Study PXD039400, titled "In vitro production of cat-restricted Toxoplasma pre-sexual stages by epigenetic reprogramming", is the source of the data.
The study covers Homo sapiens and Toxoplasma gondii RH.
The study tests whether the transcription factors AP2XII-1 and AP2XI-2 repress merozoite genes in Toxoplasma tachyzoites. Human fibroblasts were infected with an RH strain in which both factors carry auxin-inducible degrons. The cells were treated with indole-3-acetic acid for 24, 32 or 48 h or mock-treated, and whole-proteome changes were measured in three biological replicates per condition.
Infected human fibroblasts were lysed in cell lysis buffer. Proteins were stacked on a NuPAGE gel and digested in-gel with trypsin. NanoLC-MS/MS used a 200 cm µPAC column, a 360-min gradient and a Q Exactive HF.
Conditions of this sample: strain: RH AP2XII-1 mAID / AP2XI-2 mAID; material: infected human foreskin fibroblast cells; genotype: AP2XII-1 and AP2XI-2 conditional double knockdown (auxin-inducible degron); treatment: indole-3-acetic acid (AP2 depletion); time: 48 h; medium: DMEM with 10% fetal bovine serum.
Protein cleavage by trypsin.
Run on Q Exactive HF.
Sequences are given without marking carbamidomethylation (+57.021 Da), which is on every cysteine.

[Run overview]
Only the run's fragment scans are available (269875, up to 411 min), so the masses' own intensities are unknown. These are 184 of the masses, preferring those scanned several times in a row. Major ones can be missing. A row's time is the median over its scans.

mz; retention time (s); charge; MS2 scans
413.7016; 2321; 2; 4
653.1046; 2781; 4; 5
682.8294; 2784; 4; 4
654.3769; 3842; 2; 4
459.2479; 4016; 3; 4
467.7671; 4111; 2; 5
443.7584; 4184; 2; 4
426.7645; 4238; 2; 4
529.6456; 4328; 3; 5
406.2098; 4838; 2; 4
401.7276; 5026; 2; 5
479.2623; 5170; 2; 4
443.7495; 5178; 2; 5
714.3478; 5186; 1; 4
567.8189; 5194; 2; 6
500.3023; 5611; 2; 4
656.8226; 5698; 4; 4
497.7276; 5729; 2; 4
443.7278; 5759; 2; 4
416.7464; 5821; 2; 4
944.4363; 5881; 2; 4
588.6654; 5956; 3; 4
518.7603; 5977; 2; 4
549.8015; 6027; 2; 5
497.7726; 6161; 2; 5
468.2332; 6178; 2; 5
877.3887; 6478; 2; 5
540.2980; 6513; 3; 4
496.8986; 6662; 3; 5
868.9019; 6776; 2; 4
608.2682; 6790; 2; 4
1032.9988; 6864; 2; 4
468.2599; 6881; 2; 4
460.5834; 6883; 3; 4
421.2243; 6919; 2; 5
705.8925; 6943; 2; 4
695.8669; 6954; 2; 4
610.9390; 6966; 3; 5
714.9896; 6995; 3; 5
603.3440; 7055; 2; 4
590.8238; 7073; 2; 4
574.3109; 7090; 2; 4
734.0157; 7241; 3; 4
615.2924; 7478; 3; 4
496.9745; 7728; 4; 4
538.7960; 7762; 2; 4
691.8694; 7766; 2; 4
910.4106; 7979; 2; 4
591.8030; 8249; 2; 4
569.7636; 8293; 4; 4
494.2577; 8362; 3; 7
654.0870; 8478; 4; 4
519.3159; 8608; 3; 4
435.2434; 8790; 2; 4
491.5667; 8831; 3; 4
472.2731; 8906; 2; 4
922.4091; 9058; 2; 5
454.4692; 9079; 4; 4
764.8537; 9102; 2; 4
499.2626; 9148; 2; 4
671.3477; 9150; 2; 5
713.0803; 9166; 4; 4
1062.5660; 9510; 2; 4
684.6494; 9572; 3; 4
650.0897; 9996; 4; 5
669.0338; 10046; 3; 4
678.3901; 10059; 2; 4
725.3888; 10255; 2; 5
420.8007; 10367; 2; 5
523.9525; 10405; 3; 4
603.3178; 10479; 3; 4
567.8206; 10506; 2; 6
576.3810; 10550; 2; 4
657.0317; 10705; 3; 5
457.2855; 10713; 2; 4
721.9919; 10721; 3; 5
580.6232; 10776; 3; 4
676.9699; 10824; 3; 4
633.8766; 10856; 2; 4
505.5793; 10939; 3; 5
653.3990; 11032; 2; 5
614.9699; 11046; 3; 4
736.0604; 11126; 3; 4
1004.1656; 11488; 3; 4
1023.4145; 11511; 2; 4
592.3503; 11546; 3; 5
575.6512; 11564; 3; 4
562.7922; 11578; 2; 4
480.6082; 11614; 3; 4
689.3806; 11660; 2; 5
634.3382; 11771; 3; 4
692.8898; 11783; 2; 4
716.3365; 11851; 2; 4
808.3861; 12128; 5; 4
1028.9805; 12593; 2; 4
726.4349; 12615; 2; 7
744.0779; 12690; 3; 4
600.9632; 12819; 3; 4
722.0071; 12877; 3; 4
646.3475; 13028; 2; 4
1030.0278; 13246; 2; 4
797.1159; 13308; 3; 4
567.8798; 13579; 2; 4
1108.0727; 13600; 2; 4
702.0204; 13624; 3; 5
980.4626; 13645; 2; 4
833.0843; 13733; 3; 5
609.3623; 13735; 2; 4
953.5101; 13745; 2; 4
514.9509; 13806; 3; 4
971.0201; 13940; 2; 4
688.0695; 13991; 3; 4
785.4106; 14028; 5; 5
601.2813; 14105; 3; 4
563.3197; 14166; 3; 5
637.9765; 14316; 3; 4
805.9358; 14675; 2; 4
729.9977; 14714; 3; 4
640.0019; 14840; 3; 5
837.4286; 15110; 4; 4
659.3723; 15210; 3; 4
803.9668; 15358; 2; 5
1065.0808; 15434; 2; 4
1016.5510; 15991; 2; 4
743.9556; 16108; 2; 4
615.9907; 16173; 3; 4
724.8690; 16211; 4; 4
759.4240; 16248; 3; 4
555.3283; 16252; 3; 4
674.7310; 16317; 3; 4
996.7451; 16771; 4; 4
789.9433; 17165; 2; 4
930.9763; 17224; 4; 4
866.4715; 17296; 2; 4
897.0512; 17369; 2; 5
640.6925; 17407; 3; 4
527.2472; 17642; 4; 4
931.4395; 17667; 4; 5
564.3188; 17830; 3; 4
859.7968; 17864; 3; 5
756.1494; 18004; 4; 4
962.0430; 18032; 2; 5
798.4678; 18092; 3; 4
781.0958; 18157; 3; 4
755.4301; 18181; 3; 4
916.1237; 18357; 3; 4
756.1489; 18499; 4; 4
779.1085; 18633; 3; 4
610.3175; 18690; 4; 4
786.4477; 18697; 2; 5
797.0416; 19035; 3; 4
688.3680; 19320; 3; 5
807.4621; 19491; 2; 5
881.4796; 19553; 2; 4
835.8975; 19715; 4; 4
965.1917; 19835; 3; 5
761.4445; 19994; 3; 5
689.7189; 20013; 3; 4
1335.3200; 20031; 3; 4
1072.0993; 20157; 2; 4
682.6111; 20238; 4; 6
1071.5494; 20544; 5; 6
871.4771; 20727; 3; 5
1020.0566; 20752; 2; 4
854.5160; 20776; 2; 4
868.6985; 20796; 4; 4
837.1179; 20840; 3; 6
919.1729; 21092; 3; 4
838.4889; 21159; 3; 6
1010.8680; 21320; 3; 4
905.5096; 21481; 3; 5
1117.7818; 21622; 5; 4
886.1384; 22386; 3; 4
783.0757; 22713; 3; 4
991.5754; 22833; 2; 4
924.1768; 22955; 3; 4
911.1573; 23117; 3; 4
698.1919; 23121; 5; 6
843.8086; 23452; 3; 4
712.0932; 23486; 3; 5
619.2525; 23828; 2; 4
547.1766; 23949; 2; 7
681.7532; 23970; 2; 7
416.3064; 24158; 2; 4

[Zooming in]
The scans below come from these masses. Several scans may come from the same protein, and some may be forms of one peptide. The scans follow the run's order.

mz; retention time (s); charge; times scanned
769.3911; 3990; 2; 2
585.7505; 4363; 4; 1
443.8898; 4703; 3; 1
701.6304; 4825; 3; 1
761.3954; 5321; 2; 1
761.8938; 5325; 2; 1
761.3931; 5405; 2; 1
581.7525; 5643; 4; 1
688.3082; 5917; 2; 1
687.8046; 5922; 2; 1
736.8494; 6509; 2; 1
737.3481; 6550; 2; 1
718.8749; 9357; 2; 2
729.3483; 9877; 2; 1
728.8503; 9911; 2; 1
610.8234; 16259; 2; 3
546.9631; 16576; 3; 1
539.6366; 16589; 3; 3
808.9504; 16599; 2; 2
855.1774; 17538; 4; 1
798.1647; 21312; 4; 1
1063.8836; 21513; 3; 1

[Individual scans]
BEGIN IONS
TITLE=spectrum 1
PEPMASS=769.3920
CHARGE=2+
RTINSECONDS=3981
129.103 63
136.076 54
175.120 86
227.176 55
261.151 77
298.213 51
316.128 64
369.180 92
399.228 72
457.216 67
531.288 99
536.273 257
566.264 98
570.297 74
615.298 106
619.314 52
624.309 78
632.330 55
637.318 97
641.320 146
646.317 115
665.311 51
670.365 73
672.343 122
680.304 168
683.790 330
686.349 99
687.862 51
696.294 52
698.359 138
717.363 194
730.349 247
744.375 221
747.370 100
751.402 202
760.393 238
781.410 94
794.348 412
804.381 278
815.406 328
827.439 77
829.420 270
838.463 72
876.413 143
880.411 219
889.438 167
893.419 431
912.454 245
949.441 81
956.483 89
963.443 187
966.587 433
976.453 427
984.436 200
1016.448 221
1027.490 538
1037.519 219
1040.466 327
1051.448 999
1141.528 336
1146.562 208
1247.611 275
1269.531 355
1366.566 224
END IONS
Matched peaks:
* 129.103 = y1-H2O
* 227.176 = b2
* 566.264 = y6
* 680.304 = y7
* 730.349 = y8-CH4SO
* 760.393 = prec-H2O++
* 794.348 = y8
* 829.420 = y9-CH4SO
* 893.419 = y9
* 976.453 = y10-CH4SO
* 1040.466 = y10
* 1146.562 = y12-CH4SO
* 1247.611 = y13-CH4SO
Matches:
* LLTGLM[+15.9949]VNNSM[+15.9949]AGGK, confident
Source protein: cysteine--tRNA ligase (BN1205_007880, A0A0F7VBM0, Toxoplasma gondii)
Further peaks fit a co-eluting peptide: VKIEPGVDPDDTYNETPYEK [z=3] - y4 536.273, y5 637.318, b8 838.463, y7 880.411

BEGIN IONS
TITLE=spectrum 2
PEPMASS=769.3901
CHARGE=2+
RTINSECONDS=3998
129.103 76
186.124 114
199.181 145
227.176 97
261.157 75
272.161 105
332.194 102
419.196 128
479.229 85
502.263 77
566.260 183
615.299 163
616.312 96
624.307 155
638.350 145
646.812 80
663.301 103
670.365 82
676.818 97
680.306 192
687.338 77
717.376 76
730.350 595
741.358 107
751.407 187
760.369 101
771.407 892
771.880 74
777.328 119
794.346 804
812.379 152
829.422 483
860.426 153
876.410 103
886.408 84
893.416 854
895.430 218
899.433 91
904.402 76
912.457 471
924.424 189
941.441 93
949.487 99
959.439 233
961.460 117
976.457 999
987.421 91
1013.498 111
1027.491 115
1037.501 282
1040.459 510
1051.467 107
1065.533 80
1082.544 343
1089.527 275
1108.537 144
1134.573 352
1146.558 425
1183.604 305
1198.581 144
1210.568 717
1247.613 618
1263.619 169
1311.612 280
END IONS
The same precursor as scan 1 and at about the same time. The peaks in common include scan 1's b2, y6, y7, y8, y9 and y10.
Matched peaks:
* 129.103 = y1-H2O
* 186.124 = y2-H2O
* 199.181 = a2
* 227.176 = b2
* 261.157 = y3
* 272.161 = internal LTG
* 332.194 = y4
* 419.196 = internal TGLM[+15.9949]
* 479.229 = y5
* 502.263 = y6-CH4SO
* 566.260 = y6
* 616.312 = y7-CH4SO
* 680.306 = y7
* 730.350 = y8-CH4SO
* 777.328 = y8-NH3
* 794.346 = y8
* 829.422 = y9-CH4SO
* 893.416 = y9
* 976.457 = y10-CH4SO
* 1040.459 = y10
* 1146.558 = y12-CH4SO
* 1210.568 = y12
* 1247.613 = y13-CH4SO
* 1311.612 = y13
Matches:
* LLTGLM[+15.9949]VNNSM[+15.9949]AGGK, confident
Source protein: cysteine--tRNA ligase (BN1205_007880, A0A0F7VBM0, Toxoplasma gondii)

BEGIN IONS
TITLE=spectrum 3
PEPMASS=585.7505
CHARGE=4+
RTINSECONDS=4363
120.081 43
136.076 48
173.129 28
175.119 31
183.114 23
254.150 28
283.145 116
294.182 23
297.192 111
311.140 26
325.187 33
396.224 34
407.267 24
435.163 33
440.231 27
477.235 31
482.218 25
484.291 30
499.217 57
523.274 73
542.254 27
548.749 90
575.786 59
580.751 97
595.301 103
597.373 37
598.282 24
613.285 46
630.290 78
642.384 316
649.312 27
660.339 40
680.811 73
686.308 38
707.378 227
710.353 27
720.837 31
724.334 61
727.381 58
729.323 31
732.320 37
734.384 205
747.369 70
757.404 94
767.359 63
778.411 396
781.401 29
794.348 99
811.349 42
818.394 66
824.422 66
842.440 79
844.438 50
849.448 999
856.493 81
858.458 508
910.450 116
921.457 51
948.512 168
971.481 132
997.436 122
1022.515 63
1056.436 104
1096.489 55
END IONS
Matched peaks:
* 136.076 = imm Y
* 175.119 = y1
* 440.231 = y4
* 499.217 = y9++
* 523.274 = y5-CH4SO
* 548.749 = y10-CH4SO++
* 580.751 = y10++
* 598.282 = y11-CH4SO++
* 630.290 = y11++
* 660.339 = y6-CH4SO
* 680.811 = y12++
* 724.334 = y6
* 729.323 = y13++
* 747.369 = y7-CH4SO
* 794.348 = y7-NH3
* 811.349 = y7
* 997.436 = y9
* 1096.489 = y10-CH4SO
Matches:
* VCWYGCGPTVYDASHM[+15.9949]GHAR, fairly confident
Source protein: cysteine--tRNA ligase (BN1205_007880, A0A0F7VBM0, Toxoplasma gondii)

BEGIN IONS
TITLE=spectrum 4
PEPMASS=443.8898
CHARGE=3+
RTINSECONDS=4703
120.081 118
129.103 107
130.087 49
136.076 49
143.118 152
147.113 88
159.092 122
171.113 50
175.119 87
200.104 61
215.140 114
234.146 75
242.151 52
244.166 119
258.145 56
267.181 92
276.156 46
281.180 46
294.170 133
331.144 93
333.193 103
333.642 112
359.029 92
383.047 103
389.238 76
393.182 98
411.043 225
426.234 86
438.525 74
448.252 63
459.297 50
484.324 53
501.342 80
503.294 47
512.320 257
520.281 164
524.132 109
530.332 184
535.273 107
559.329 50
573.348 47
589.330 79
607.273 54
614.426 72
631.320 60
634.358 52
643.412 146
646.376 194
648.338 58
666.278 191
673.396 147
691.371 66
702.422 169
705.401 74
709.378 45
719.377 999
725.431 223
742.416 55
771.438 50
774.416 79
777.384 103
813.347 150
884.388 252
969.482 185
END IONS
Matched peaks:
* 120.081 = imm F
* 129.103 = y1-H2O
* 130.087 = y1-NH3
* 147.113 = y1
* 159.092 = imm W
* 276.156 = b2-H2O
* 294.170 = b2
* 333.193 = y2
* 333.642 = b5++
* 666.278 = b5
* 813.347 = b6
* 884.388 = b7
Matches:
* RHPCDFALWK, confident
Source protein: cysteine--tRNA ligase (BN1205_007880, A0A0F7VBM0, Toxoplasma gondii)

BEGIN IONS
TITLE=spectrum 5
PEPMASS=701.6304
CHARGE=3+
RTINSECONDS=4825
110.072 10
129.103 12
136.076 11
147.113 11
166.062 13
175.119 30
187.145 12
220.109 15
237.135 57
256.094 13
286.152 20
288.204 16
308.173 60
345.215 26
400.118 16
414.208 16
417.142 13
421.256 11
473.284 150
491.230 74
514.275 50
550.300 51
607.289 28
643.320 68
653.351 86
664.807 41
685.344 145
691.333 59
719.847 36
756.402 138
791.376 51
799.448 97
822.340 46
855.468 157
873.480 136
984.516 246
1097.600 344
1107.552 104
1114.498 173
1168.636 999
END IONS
Matched peaks:
* 110.072 = imm H
* 129.103 = y1-H2O
* 147.113 = y1
* 256.094 = b3-H2O
* 345.215 = y3
* 607.289 = y10++
* 691.333 = y12++
* 719.847 = y13++
* 791.376 = y6
* 1114.498 = y9
Matches:
* N[+0.9840]GTACCGPAVGEHWEMPTK, fairly confident
Source protein: cysteine--tRNA ligase (BN1205_007880, A0A0F7VBM0, Toxoplasma gondii)

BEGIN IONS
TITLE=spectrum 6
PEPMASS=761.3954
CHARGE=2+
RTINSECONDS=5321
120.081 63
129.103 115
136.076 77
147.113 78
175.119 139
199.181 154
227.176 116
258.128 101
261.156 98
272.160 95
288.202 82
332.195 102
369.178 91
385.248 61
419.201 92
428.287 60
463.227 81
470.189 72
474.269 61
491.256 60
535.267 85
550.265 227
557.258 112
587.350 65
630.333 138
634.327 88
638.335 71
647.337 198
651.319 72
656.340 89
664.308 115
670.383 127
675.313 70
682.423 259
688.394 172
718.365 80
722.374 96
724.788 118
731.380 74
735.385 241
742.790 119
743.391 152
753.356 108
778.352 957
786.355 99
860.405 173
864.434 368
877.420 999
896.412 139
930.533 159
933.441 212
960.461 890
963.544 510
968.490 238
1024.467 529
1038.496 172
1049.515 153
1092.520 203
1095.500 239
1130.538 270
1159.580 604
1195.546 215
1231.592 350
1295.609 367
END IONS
Compared with scan 2, the neutral mass is about 15.99 Da lighter. The peaks in common include scan 2's b2, y3 and y4. Moved by the same mass: that scan's y6 to 550.265, y7 to 664.308, y8 to 778.352, y9 to 877.420, y10 to 1024.467.
Matched peaks:
* 129.103 = y1-H2O
* 147.113 = y1
* 199.181 = a2
* 227.176 = b2
* 261.156 = y3
* 272.160 = internal LTG
* 332.195 = y4
* 385.248 = b4
* 550.265 = y6
* 664.308 = y7
* 778.352 = y8
* 877.420 = y9
* 960.461 = y10-CH4SO
* 1024.467 = y10
* 1295.609 = y13
Matches:
* LLTGLM[+15.9949]VNNSMAGGK, confident
Source protein: cysteine--tRNA ligase (BN1205_007880, A0A0F7VBM0, Toxoplasma gondii)

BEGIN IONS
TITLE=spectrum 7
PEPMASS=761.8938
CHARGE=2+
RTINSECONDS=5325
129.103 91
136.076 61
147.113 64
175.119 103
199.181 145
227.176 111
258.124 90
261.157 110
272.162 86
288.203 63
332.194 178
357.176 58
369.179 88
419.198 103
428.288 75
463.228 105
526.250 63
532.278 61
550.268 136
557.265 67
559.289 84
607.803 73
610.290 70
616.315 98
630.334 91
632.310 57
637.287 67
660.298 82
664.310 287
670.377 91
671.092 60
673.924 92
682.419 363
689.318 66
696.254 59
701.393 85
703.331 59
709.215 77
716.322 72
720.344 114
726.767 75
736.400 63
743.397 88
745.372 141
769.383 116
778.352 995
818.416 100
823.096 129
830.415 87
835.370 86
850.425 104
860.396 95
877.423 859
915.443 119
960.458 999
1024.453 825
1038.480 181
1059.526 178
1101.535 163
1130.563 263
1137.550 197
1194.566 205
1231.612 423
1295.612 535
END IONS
Matched peaks:
* 129.103 = y1-H2O
* 147.113 = y1
* 199.181 = a2
* 227.176 = b2
* 261.157 = y3
* 272.162 = internal LTG
* 332.194 = y4
* 419.198 = internal TGLM[+15.9949]
* 550.268 = y6
* 664.310 = y7
* 778.352 = y8
* 860.396 = y9-NH3
* 877.423 = y9
* 960.458 = y10-CH4SO
* 1024.453 = y10
* 1130.563 = y12-CH4SO
* 1137.550 = y11
* 1194.566 = y12
* 1231.612 = y13-CH4SO
* 1295.612 = y13
Matches:
* LLTGLM[+15.9949]VNNSMAGGK at M+1, confident
Source protein: cysteine--tRNA ligase (BN1205_007880, A0A0F7VBM0, Toxoplasma gondii)

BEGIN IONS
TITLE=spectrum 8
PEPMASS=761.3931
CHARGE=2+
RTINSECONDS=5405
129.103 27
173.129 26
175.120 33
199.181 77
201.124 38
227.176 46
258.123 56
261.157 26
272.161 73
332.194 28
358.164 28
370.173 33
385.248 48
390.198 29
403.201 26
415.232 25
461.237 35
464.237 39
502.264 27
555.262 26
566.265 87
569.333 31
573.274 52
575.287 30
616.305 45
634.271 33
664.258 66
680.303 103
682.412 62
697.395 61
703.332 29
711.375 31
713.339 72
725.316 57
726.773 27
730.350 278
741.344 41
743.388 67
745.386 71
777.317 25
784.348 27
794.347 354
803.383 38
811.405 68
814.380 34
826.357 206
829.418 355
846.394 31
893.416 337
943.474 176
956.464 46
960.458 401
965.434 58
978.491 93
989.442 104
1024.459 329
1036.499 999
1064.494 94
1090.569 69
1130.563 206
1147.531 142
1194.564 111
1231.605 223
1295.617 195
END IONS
The same precursor as scan 6. A modification may sit on another residue here, which would move the fragments between the two sites. The peaks in common include scan 6's b2, b4, y3, y4, y10 and y13.
Matched peaks:
* 129.103 = y1-H2O
* 199.181 = a2
* 227.176 = b2
* 261.157 = y3
* 272.161 = internal LTG
* 332.194 = y4
* 385.248 = b4
* 403.201 = internal TGLM
* 415.232 = y5-CH4SO
* 502.264 = y6-CH4SO
* 566.265 = y6
* 616.305 = y7-CH4SO
* 680.303 = y7
* 730.350 = y8-CH4SO
* 777.317 = y8-NH3
* 794.347 = y8
* 829.418 = y9-CH4SO
* 893.416 = y9
* 960.458 = y10-CH4SO
* 1024.459 = y10
* 1130.563 = y12-CH4SO
* 1194.564 = y12
* 1295.617 = y13
Matches:
* LLTGLMVNNSM[+15.9949]AGGK, confident
Source protein: cysteine--tRNA ligase (BN1205_007880, A0A0F7VBM0, Toxoplasma gondii)

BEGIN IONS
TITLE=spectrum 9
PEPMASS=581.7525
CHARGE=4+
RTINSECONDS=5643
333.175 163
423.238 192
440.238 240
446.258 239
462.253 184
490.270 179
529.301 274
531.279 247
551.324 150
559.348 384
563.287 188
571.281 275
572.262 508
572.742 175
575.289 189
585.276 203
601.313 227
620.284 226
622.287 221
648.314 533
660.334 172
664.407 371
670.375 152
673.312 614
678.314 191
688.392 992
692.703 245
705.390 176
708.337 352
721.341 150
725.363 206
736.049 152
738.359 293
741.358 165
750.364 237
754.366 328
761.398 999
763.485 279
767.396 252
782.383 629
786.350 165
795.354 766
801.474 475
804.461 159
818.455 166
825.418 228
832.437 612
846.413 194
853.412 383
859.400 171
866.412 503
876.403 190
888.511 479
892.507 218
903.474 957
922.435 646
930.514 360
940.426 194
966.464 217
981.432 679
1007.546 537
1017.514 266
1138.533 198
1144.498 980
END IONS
Relative to scan 3, the neutral mass is about 15.99 Da lighter. Recurring here: that scan's y4. Moved by the same mass, divided by the ion's charge: scan 3's y6 to 708.337, y7 to 795.354, y9 to 981.432, y10++ to 572.742, y11++ to 622.287.
Matched peaks:
* 440.238 = y4
* 571.281 = y5
* 572.742 = y10++
* 622.287 = y11++
* 708.337 = y6
* 721.341 = y13++
* 795.354 = y7
* 866.412 = y8
* 981.432 = y9
* 1144.498 = y10
Matches:
* VCWYGCGPTVYDASHMGHAR, fairly confident
Source protein: cysteine--tRNA ligase (BN1205_007880, A0A0F7VBM0, Toxoplasma gondii)
Further peaks fit a co-eluting peptide: VSHVSTGGGASLELLEGK [z=3] - y3 333.175, b4 423.238, y5 559.348, y6 688.392, b8 725.363, b9 782.383, y7 801.474, b10 853.412, y8 888.511

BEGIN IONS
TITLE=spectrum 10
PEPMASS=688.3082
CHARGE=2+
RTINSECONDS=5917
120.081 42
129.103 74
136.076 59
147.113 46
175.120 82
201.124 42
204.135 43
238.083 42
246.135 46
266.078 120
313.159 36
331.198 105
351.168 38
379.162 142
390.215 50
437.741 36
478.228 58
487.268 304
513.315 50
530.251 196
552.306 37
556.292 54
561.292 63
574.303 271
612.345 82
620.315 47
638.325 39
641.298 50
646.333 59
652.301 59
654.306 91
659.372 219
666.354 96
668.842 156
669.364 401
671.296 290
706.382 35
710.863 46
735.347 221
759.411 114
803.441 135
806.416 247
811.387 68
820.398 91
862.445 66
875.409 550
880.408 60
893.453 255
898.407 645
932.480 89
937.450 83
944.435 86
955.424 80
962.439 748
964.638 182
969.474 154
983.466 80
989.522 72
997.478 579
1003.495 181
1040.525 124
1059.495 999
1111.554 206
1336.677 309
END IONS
Matched peaks:
* 129.103 = y1-H2O
* 147.113 = y1
* 204.135 = y2
* 390.215 = y3
* 487.268 = y4
* 530.251 = y9++
* 556.292 = y5-H2O
* 574.303 = y5
* 875.409 = y7
* 944.435 = y8-H2O
* 962.439 = y8
* 1059.495 = y9
Matches:
* EGEPSWDSPWGK at M+1, confident
Source protein: cysteine--tRNA ligase (BN1205_007880, A0A0F7VBM0, Toxoplasma gondii)

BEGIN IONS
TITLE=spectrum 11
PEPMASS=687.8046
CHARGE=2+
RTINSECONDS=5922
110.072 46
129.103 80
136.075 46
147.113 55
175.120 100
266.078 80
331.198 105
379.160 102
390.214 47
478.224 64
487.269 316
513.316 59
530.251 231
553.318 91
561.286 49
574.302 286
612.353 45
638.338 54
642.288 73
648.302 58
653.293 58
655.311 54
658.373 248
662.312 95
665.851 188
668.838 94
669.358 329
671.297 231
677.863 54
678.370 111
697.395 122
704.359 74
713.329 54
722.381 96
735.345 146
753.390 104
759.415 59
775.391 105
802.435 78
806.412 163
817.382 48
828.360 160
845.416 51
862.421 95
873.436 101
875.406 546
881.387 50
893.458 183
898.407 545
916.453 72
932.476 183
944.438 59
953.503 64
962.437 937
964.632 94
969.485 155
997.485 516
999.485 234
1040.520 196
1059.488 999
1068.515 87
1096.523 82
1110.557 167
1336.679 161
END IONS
Matched peaks:
* 129.103 = y1-H2O
* 147.113 = y1
* 390.214 = y3
* 487.269 = y4
* 530.251 = y9++
* 574.302 = y5
* 875.406 = y7
* 944.438 = y8-H2O
* 962.437 = y8
* 1059.488 = y9
Matches:
* EGEPSWDSPWGK, confident
Source protein: cysteine--tRNA ligase (BN1205_007880, A0A0F7VBM0, Toxoplasma gondii)

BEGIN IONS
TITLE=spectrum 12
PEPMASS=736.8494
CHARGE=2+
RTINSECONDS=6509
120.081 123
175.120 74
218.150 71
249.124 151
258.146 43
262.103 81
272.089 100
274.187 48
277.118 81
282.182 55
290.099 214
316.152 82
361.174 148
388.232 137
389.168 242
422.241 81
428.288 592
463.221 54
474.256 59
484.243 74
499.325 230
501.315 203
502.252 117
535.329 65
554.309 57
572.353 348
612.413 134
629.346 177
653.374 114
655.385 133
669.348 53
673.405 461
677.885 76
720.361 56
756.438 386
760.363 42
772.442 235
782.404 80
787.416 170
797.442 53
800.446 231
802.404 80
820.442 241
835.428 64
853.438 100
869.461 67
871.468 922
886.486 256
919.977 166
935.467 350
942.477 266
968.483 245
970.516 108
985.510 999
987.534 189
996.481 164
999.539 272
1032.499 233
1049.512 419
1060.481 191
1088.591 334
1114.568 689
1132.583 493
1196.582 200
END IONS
Matched peaks:
* 120.081 = imm F
* 175.120 = y1
* 249.124 = a2
* 274.187 = y2
* 277.118 = b2
* 388.232 = y3
* 501.315 = y4
* 572.353 = y5
* 655.385 = y6-H2O
* 673.405 = y6
* 756.438 = y7-CH4SO
* 820.442 = y7
* 871.468 = y8-CH4SO
* 935.467 = y8
* 985.510 = y9-CH4SO
* 1049.512 = y9
* 1132.583 = y10-CH4SO
* 1196.582 = y10
Matches:
* EFFNDM[+15.9949]TALNVR, confident
Source protein: cysteine--tRNA ligase (BN1205_007880, A0A0F7VBM0, Toxoplasma gondii)

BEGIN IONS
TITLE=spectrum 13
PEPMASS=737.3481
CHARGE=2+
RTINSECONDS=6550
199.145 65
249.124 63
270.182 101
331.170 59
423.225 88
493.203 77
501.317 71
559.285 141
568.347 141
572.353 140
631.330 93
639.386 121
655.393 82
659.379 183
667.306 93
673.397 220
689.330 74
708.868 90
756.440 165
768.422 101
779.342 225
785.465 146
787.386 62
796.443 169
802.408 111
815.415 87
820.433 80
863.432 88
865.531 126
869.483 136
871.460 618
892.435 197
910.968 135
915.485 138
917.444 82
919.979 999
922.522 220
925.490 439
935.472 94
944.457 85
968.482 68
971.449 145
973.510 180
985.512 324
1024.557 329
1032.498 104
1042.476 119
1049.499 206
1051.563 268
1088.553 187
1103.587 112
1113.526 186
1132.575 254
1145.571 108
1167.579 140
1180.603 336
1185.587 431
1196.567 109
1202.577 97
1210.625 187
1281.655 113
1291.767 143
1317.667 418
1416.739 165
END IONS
Matched peaks:
* 249.124 = a2
* 501.317 = y4
* 572.353 = y5
* 655.393 = y6-H2O
* 673.397 = y6
* 756.440 = y7-CH4SO
* 802.408 = y7-H2O
* 820.433 = y7
* 871.460 = y8-CH4SO
* 917.444 = y8-H2O
* 935.472 = y8
* 1049.499 = y9
* 1132.575 = y10-CH4SO
* 1196.567 = y10
Matches:
* EFFNDM[+15.9949]TALNVR at M+1, fairly confident
Source protein: cysteine--tRNA ligase (BN1205_007880, A0A0F7VBM0, Toxoplasma gondii)

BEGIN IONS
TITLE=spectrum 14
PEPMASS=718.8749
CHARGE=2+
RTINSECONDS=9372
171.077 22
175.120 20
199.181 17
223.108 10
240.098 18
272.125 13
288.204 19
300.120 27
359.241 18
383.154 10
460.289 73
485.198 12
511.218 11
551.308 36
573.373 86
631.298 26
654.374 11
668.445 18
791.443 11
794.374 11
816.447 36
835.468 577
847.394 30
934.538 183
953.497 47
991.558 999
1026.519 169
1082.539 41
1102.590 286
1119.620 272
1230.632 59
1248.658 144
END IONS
Matched peaks:
* 171.077 = b2-H2O
* 175.120 = y1
* 272.125 = internal GVD
* 300.120 = b3-H2O
* 359.241 = y3
* 460.289 = y4
* 485.198 = b5-H2O
* 551.308 = y10-H2O++
* 573.373 = y5
* 835.468 = y7
* 934.538 = y8
* 991.558 = y9
* 1102.590 = y10-NH3
* 1119.620 = y10
* 1248.658 = y11
Matches:
* STEQGVDFLTLAR, confident
Source protein: cysteine--tRNA ligase (BN1205_007880, A0A0F7VBM0, Toxoplasma gondii)

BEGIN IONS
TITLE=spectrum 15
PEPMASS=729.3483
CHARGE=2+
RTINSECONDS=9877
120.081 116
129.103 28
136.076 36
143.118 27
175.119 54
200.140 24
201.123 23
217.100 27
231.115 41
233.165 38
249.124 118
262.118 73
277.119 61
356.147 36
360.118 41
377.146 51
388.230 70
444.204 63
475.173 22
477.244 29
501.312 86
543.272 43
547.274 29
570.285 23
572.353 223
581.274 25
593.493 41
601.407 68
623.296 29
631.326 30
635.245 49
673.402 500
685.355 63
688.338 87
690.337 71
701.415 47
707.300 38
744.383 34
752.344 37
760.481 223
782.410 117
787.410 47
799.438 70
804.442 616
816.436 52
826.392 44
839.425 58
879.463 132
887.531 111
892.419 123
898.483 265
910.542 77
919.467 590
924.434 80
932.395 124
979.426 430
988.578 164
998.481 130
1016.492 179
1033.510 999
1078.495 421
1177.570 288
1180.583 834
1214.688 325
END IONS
Matched peaks:
* 120.081 = imm F
* 175.119 = y1
* 249.124 = a2
* 262.118 = internal FN
* 277.119 = b2
* 377.146 = internal FND
* 388.230 = y3
* 501.312 = y4
* 572.353 = y5
* 635.245 = b5-H2O
* 673.402 = y6
* 787.410 = y7-NH3
* 804.442 = y7
* 919.467 = y8
* 1016.492 = y9-NH3
* 1033.510 = y9
* 1180.583 = y10
Matches:
* EFFNDMTALNVR at M+1, confident
Source protein: cysteine--tRNA ligase (BN1205_007880, A0A0F7VBM0, Toxoplasma gondii)

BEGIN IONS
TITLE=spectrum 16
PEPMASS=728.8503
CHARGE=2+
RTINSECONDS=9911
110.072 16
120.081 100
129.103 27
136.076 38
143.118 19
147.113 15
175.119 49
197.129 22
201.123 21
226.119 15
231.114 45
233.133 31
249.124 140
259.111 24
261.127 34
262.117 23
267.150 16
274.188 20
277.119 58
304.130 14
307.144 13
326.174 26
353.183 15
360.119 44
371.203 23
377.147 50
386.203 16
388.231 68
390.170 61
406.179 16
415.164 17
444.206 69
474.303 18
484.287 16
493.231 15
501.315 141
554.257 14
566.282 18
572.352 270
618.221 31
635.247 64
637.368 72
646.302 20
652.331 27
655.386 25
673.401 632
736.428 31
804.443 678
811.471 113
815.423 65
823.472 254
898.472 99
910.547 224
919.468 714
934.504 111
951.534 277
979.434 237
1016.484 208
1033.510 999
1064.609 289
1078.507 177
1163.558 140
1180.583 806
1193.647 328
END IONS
Relative to scan 12, the neutral mass is about 16.00 Da lighter. Shared peaks include that scan's b2, y1, y2, y3, y4, y5 and y6. Shifted by that mass: that scan's y7 to 804.443, y8 to 919.468, y9 to 1033.510, y10 to 1180.583.
Matched peaks:
* 120.081 = imm F
* 175.119 = y1
* 249.124 = a2
* 259.111 = b2-H2O
* 262.117 = internal FN
* 274.188 = y2
* 277.119 = b2
* 304.130 = internal MTA
* 371.203 = y3-NH3
* 377.147 = internal FND
* 388.231 = y3
* 406.179 = b3-H2O
* 484.287 = y4-NH3
* 501.315 = y4
* 572.352 = y5
* 635.247 = b5-H2O
* 655.386 = y6-H2O
* 673.401 = y6
* 804.443 = y7
* 919.468 = y8
* 1016.484 = y9-NH3
* 1033.510 = y9
* 1163.558 = y10-NH3
* 1180.583 = y10
Matches:
* EFFNDMTALNVR, confident
Source protein: cysteine--tRNA ligase (BN1205_007880, A0A0F7VBM0, Toxoplasma gondii)

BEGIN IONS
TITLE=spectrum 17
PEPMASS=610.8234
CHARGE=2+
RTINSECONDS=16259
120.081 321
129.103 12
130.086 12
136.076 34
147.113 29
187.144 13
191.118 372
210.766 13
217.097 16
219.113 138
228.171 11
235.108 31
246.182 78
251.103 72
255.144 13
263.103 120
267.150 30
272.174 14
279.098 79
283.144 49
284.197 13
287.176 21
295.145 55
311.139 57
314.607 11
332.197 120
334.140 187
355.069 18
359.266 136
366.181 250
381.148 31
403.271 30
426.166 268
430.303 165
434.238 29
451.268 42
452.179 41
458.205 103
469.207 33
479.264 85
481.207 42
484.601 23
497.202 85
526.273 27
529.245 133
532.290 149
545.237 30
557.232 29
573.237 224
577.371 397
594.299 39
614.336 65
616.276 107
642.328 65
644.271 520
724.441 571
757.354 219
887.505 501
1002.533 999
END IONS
Matched peaks:
* 120.081 = imm F
* 129.103 = y1-H2O
* 130.086 = y1-NH3
* 136.076 = imm Y
* 147.113 = y1
* 191.118 = a2
* 219.113 = b2
* 228.171 = y2-H2O
* 235.108 = internal FD-CO
* 246.182 = y2
* 251.103 = internal DY-CO
* 263.103 = internal FD
* 267.150 = internal FF-CO
* 279.098 = internal DY
* 283.144 = internal YF-CO
* 284.197 = internal ALV
* 295.145 = internal FF
* 311.139 = internal YF
* 332.197 = internal FAL
* 334.140 = b3
* 359.266 = y3
* 366.181 = internal FFA
* 426.166 = internal FDY
* 430.303 = y4
* 458.205 = internal YFF
* 469.207 = a4
* 479.264 = internal FFAL
* 497.202 = b4
* 529.245 = internal YFFA
* 573.237 = internal FDYF
* 577.371 = y5
* 616.276 = a5
* 644.271 = b5
* 724.441 = y6
* 887.505 = y7
* 1002.533 = y8
Matches:
* AFDYFFALVK, confident
Source protein: cysteine--tRNA ligase (BN1205_007880, A0A0F7VBM0, Toxoplasma gondii)

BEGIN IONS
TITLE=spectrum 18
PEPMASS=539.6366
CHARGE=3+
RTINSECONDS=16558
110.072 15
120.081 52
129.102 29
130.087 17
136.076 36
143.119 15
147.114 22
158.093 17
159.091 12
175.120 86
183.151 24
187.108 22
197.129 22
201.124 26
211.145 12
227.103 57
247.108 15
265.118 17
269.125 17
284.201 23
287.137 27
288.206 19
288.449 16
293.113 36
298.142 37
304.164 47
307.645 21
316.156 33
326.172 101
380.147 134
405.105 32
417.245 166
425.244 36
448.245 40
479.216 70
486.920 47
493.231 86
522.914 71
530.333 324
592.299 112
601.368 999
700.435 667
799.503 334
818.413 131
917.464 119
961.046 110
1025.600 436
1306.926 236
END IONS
Matched peaks:
* 136.076 = imm Y
* 158.093 = y1-NH3
* 175.120 = y1
* 183.151 = internal IP-CO
* 187.108 = b2
* 211.145 = internal IP
* 227.103 = internal PE
* 265.118 = internal EY-CO
* 287.137 = y2-NH3
* 293.113 = internal EY
* 298.142 = b3-H2O
* 304.164 = y2
* 316.156 = b3
* 326.172 = internal PEV
* 380.147 = internal SEY
* 417.245 = y3
* 479.216 = b4
* 493.231 = internal SEYI
* 530.333 = y4
* 592.299 = b5
* 601.368 = y5
* 700.435 = y6
* 799.503 = y7
* 917.464 = b8
* 1025.600 = y9
Matches:
* VSEYIPEVVALIER, confident
Source protein: cysteine--tRNA ligase (BN1205_007880, A0A0F7VBM0, Toxoplasma gondii)

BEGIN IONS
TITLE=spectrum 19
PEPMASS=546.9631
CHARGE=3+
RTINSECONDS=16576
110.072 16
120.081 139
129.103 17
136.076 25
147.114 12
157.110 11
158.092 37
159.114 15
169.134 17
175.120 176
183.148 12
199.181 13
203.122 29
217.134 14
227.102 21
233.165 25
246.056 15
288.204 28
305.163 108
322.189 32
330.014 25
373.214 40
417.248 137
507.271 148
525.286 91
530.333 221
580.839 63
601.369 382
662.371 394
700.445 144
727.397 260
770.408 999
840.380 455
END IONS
Against scan 18, the neutral mass is about 21.98 Da heavier. Shared peaks include scan 18's y1, y3, y4, y5 and y6.
Matched peaks:
* 136.076 = imm Y
* 157.110 = y1-H2O
* 158.092 = y1-NH3
* 159.114 = a2
* 175.120 = y1
* 417.248 = y3
* 530.333 = y4
* 580.839 = y10++
* 601.369 = y5
* 662.371 = y11++
* 700.445 = y6
* 770.408 = y13++
* 840.380 = b7
Matches:
* VSEYIPEVVALIER plus a sodium ion in place of a proton (+21.982 Da), site not determined, fairly confident
Source protein: cysteine--tRNA ligase (BN1205_007880, A0A0F7VBM0, Toxoplasma gondii)

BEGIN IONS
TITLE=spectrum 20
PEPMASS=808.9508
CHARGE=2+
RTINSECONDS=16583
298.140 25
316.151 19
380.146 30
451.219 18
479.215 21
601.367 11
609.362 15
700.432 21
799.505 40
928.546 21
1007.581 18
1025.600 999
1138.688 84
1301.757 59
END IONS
The same neutral mass as scan 18, at another charge and at about the same time. Shared peaks include that scan's b3, b4, y5, y6, y7 and y9.
Matched peaks:
* 298.140 = b3-H2O
* 316.151 = b3
* 380.146 = internal SEY
* 451.219 = a4
* 479.215 = b4
* 601.367 = y5
* 609.362 = internal PEVVAL
* 700.432 = y6
* 799.505 = y7
* 928.546 = y8
* 1007.581 = y9-H2O
* 1025.600 = y9
* 1138.688 = y10
* 1301.757 = y11
Matches:
* VSEYIPEVVALIER, confident
Source protein: cysteine--tRNA ligase (BN1205_007880, A0A0F7VBM0, Toxoplasma gondii)

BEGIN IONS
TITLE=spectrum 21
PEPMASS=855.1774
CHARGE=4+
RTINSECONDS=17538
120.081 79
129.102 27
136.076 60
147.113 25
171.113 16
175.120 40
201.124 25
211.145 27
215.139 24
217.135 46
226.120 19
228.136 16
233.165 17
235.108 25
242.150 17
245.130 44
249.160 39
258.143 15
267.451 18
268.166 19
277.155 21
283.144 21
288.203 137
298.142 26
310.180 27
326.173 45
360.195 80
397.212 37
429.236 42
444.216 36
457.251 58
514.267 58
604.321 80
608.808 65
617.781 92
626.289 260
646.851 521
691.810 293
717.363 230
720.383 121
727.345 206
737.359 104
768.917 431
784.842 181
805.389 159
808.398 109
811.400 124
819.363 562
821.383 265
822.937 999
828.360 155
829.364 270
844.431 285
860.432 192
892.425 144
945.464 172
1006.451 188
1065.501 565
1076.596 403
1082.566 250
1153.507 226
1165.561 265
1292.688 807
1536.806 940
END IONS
Matched peaks:
* 120.081 = imm F
* 171.113 = internal GI
* 175.120 = y1
* 201.124 = internal SI
* 211.145 = internal LP
* 217.135 = internal PF-CO
* 228.136 = internal GGI
* 245.130 = internal PF
* 288.203 = y2
* 326.173 = internal PLD
* 429.236 = internal DSIL
* 617.781 = b11-NH3++
* 626.289 = b11++
* 646.851 = y12++
* 691.810 = b12++
* 720.383 = y13++
* 768.917 = y14++
* 784.842 = b14++
* 819.363 = b15-H2O++
* 828.360 = b15++
* 1082.566 = y10
* 1292.688 = y12
* 1536.806 = y14
Matches:
* GRPGWHIECSAMADSILPFPLDIHSGGIDLR, fairly confident
Source protein: cysteine--tRNA ligase (BN1205_007880, A0A0F7VBM0, Toxoplasma gondii)

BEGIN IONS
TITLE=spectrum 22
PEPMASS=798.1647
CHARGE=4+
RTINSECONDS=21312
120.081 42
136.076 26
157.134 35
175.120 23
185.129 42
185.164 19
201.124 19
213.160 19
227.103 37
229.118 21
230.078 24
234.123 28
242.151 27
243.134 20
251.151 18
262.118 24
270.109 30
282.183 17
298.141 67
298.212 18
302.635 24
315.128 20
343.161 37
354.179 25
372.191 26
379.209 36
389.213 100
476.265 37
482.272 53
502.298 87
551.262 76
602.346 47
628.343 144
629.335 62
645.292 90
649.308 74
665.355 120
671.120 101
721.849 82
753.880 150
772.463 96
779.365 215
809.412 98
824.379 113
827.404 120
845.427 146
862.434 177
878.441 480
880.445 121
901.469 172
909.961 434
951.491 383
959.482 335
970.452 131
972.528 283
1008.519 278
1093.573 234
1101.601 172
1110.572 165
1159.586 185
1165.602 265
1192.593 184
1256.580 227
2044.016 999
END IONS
Matched peaks:
* 120.081 = imm F
* 136.076 = imm Y
* 157.134 = a2
* 185.129 = b2
* 298.141 = internal PEA
* 298.212 = b3
* 343.161 = internal LDN
* 372.191 = y3-NH3
* 379.209 = internal LQH
* 389.213 = y3
* 502.298 = y4
* 665.355 = y5
* 753.880 = y13++
* 862.434 = b8
* 880.445 = y7
* 909.961 = y16++
* 951.491 = y8
* 959.482 = b9
* 1192.593 = y11-CH4SO
* 1256.580 = y11
Matches:
* AILDNFSTPEALVALQHLM[+15.9949]SAANTYLNQK, fairly confident
Source protein: cysteine--tRNA ligase (BN1205_007880, A0A0F7VBM0, Toxoplasma gondii)

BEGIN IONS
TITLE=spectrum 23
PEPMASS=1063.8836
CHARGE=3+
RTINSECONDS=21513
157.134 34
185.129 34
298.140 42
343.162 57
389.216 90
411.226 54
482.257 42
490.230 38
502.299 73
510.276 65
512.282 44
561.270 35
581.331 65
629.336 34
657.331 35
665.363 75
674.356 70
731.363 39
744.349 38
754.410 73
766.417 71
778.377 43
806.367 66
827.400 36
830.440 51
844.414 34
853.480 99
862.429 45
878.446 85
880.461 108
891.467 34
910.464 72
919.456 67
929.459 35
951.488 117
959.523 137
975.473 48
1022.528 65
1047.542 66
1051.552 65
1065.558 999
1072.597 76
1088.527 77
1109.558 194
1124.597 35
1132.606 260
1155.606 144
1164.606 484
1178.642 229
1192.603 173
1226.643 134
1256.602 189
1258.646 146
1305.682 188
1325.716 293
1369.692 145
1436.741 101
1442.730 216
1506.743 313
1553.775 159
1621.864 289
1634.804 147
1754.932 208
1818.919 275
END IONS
Same neutral mass as scan 22, in a different charge state, but 3 min later. Recurring here: scan 22's b2, b8, y3, y4, y5, y7, y8 and y11.
Matched peaks:
* 157.134 = a2
* 185.129 = b2
* 298.140 = internal PEA
* 343.162 = internal LDN
* 389.216 = y3
* 411.226 = internal PEAL
* 490.230 = internal LDNF
* 502.299 = y4
* 581.331 = internal PEALVA
* 657.331 = b6-NH3
* 665.363 = y5
* 674.356 = b6
* 744.349 = b7-NH3
* 766.417 = y6
* 844.414 = b8-H2O
* 862.429 = b8
* 880.461 = y7
* 951.488 = y8
* 1022.528 = y9
* 1051.552 = y19++
* 1088.527 = b10
* 1109.558 = y10
* 1132.606 = y21-CH4SO++
* 1155.606 = b22++
* 1164.606 = y21++
* 1192.603 = y11-CH4SO
* 1226.643 = y23-CH4SO++
* 1256.602 = y11
* 1258.646 = y23++
* 1305.682 = y12-CH4SO
* 1369.692 = y12
* 1442.730 = b14
* 1506.743 = y13
* 1634.804 = y14
* 1754.932 = y16-CH4SO
* 1818.919 = y16
Matches:
* AILDNFSTPEALVALQHLM[+15.9949]SAANTYLNQK, confident
Source protein: cysteine--tRNA ligase (BN1205_007880, A0A0F7VBM0, Toxoplasma gondii)

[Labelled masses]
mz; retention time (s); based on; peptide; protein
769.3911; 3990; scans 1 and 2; LLTGLM[+15.9949]VNNSM[+15.9949]AGGK; cysteine--tRNA ligase (A0A0F7VBM0)
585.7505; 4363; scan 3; VCWYGCGPTVYDASHM[+15.9949]GHAR; cysteine--tRNA ligase (A0A0F7VBM0)
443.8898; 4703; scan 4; RHPCDFALWK; cysteine--tRNA ligase (A0A0F7VBM0)
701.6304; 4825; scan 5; N[+0.9840]GTACCGPAVGEHWEMPTK; cysteine--tRNA ligase (A0A0F7VBM0)
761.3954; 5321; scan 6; LLTGLM[+15.9949]VNNSMAGGK; cysteine--tRNA ligase (A0A0F7VBM0)
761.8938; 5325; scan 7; LLTGLM[+15.9949]VNNSMAGGK at M+1; cysteine--tRNA ligase (A0A0F7VBM0)
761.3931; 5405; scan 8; LLTGLMVNNSM[+15.9949]AGGK; cysteine--tRNA ligase (A0A0F7VBM0)
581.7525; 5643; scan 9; VCWYGCGPTVYDASHMGHAR; cysteine--tRNA ligase (A0A0F7VBM0)
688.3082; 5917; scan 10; EGEPSWDSPWGK at M+1; cysteine--tRNA ligase (A0A0F7VBM0)
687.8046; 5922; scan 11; EGEPSWDSPWGK; cysteine--tRNA ligase (A0A0F7VBM0)
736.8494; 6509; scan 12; EFFNDM[+15.9949]TALNVR; cysteine--tRNA ligase (A0A0F7VBM0)
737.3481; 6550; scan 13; EFFNDM[+15.9949]TALNVR at M+1; cysteine--tRNA ligase (A0A0F7VBM0)
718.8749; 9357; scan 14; STEQGVDFLTLAR; cysteine--tRNA ligase (A0A0F7VBM0)
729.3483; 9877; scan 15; EFFNDMTALNVR at M+1; cysteine--tRNA ligase (A0A0F7VBM0)
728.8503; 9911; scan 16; EFFNDMTALNVR; cysteine--tRNA ligase (A0A0F7VBM0)
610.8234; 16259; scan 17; AFDYFFALVK; cysteine--tRNA ligase (A0A0F7VBM0)
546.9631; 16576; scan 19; VSEYIPEVVALIER + a sodium ion in place of a proton (+21.982 Da) (site open); cysteine--tRNA ligase (A0A0F7VBM0)
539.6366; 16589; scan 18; VSEYIPEVVALIER; cysteine--tRNA ligase (A0A0F7VBM0)
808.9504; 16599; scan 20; VSEYIPEVVALIER; cysteine--tRNA ligase (A0A0F7VBM0)
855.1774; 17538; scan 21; GRPGWHIECSAMADSILPFPLDIHSGGIDLR; cysteine--tRNA ligase (A0A0F7VBM0)
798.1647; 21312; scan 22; AILDNFSTPEALVALQHLM[+15.9949]SAANTYLNQK; cysteine--tRNA ligase (A0A0F7VBM0)
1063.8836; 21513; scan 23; AILDNFSTPEALVALQHLM[+15.9949]SAANTYLNQK; cysteine--tRNA ligase (A0A0F7VBM0)

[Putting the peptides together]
- Scans 1, 2, 3, 4, 5, 6, 7, 8, 9, 10, 11, 12, 13, 14, 15, 16, 17, 18, 19, 20, 21, 22 and 23: 11 peptides of cysteine--tRNA ligase (BN1205_007880, A0A0F7VBM0, Toxoplasma gondii). These scans cover residues 221-239, 243-257, 268-287, 324-336, 341-352, 360-373, 431-440, 444-486, 576-585 and 628-656 of its 904 residues.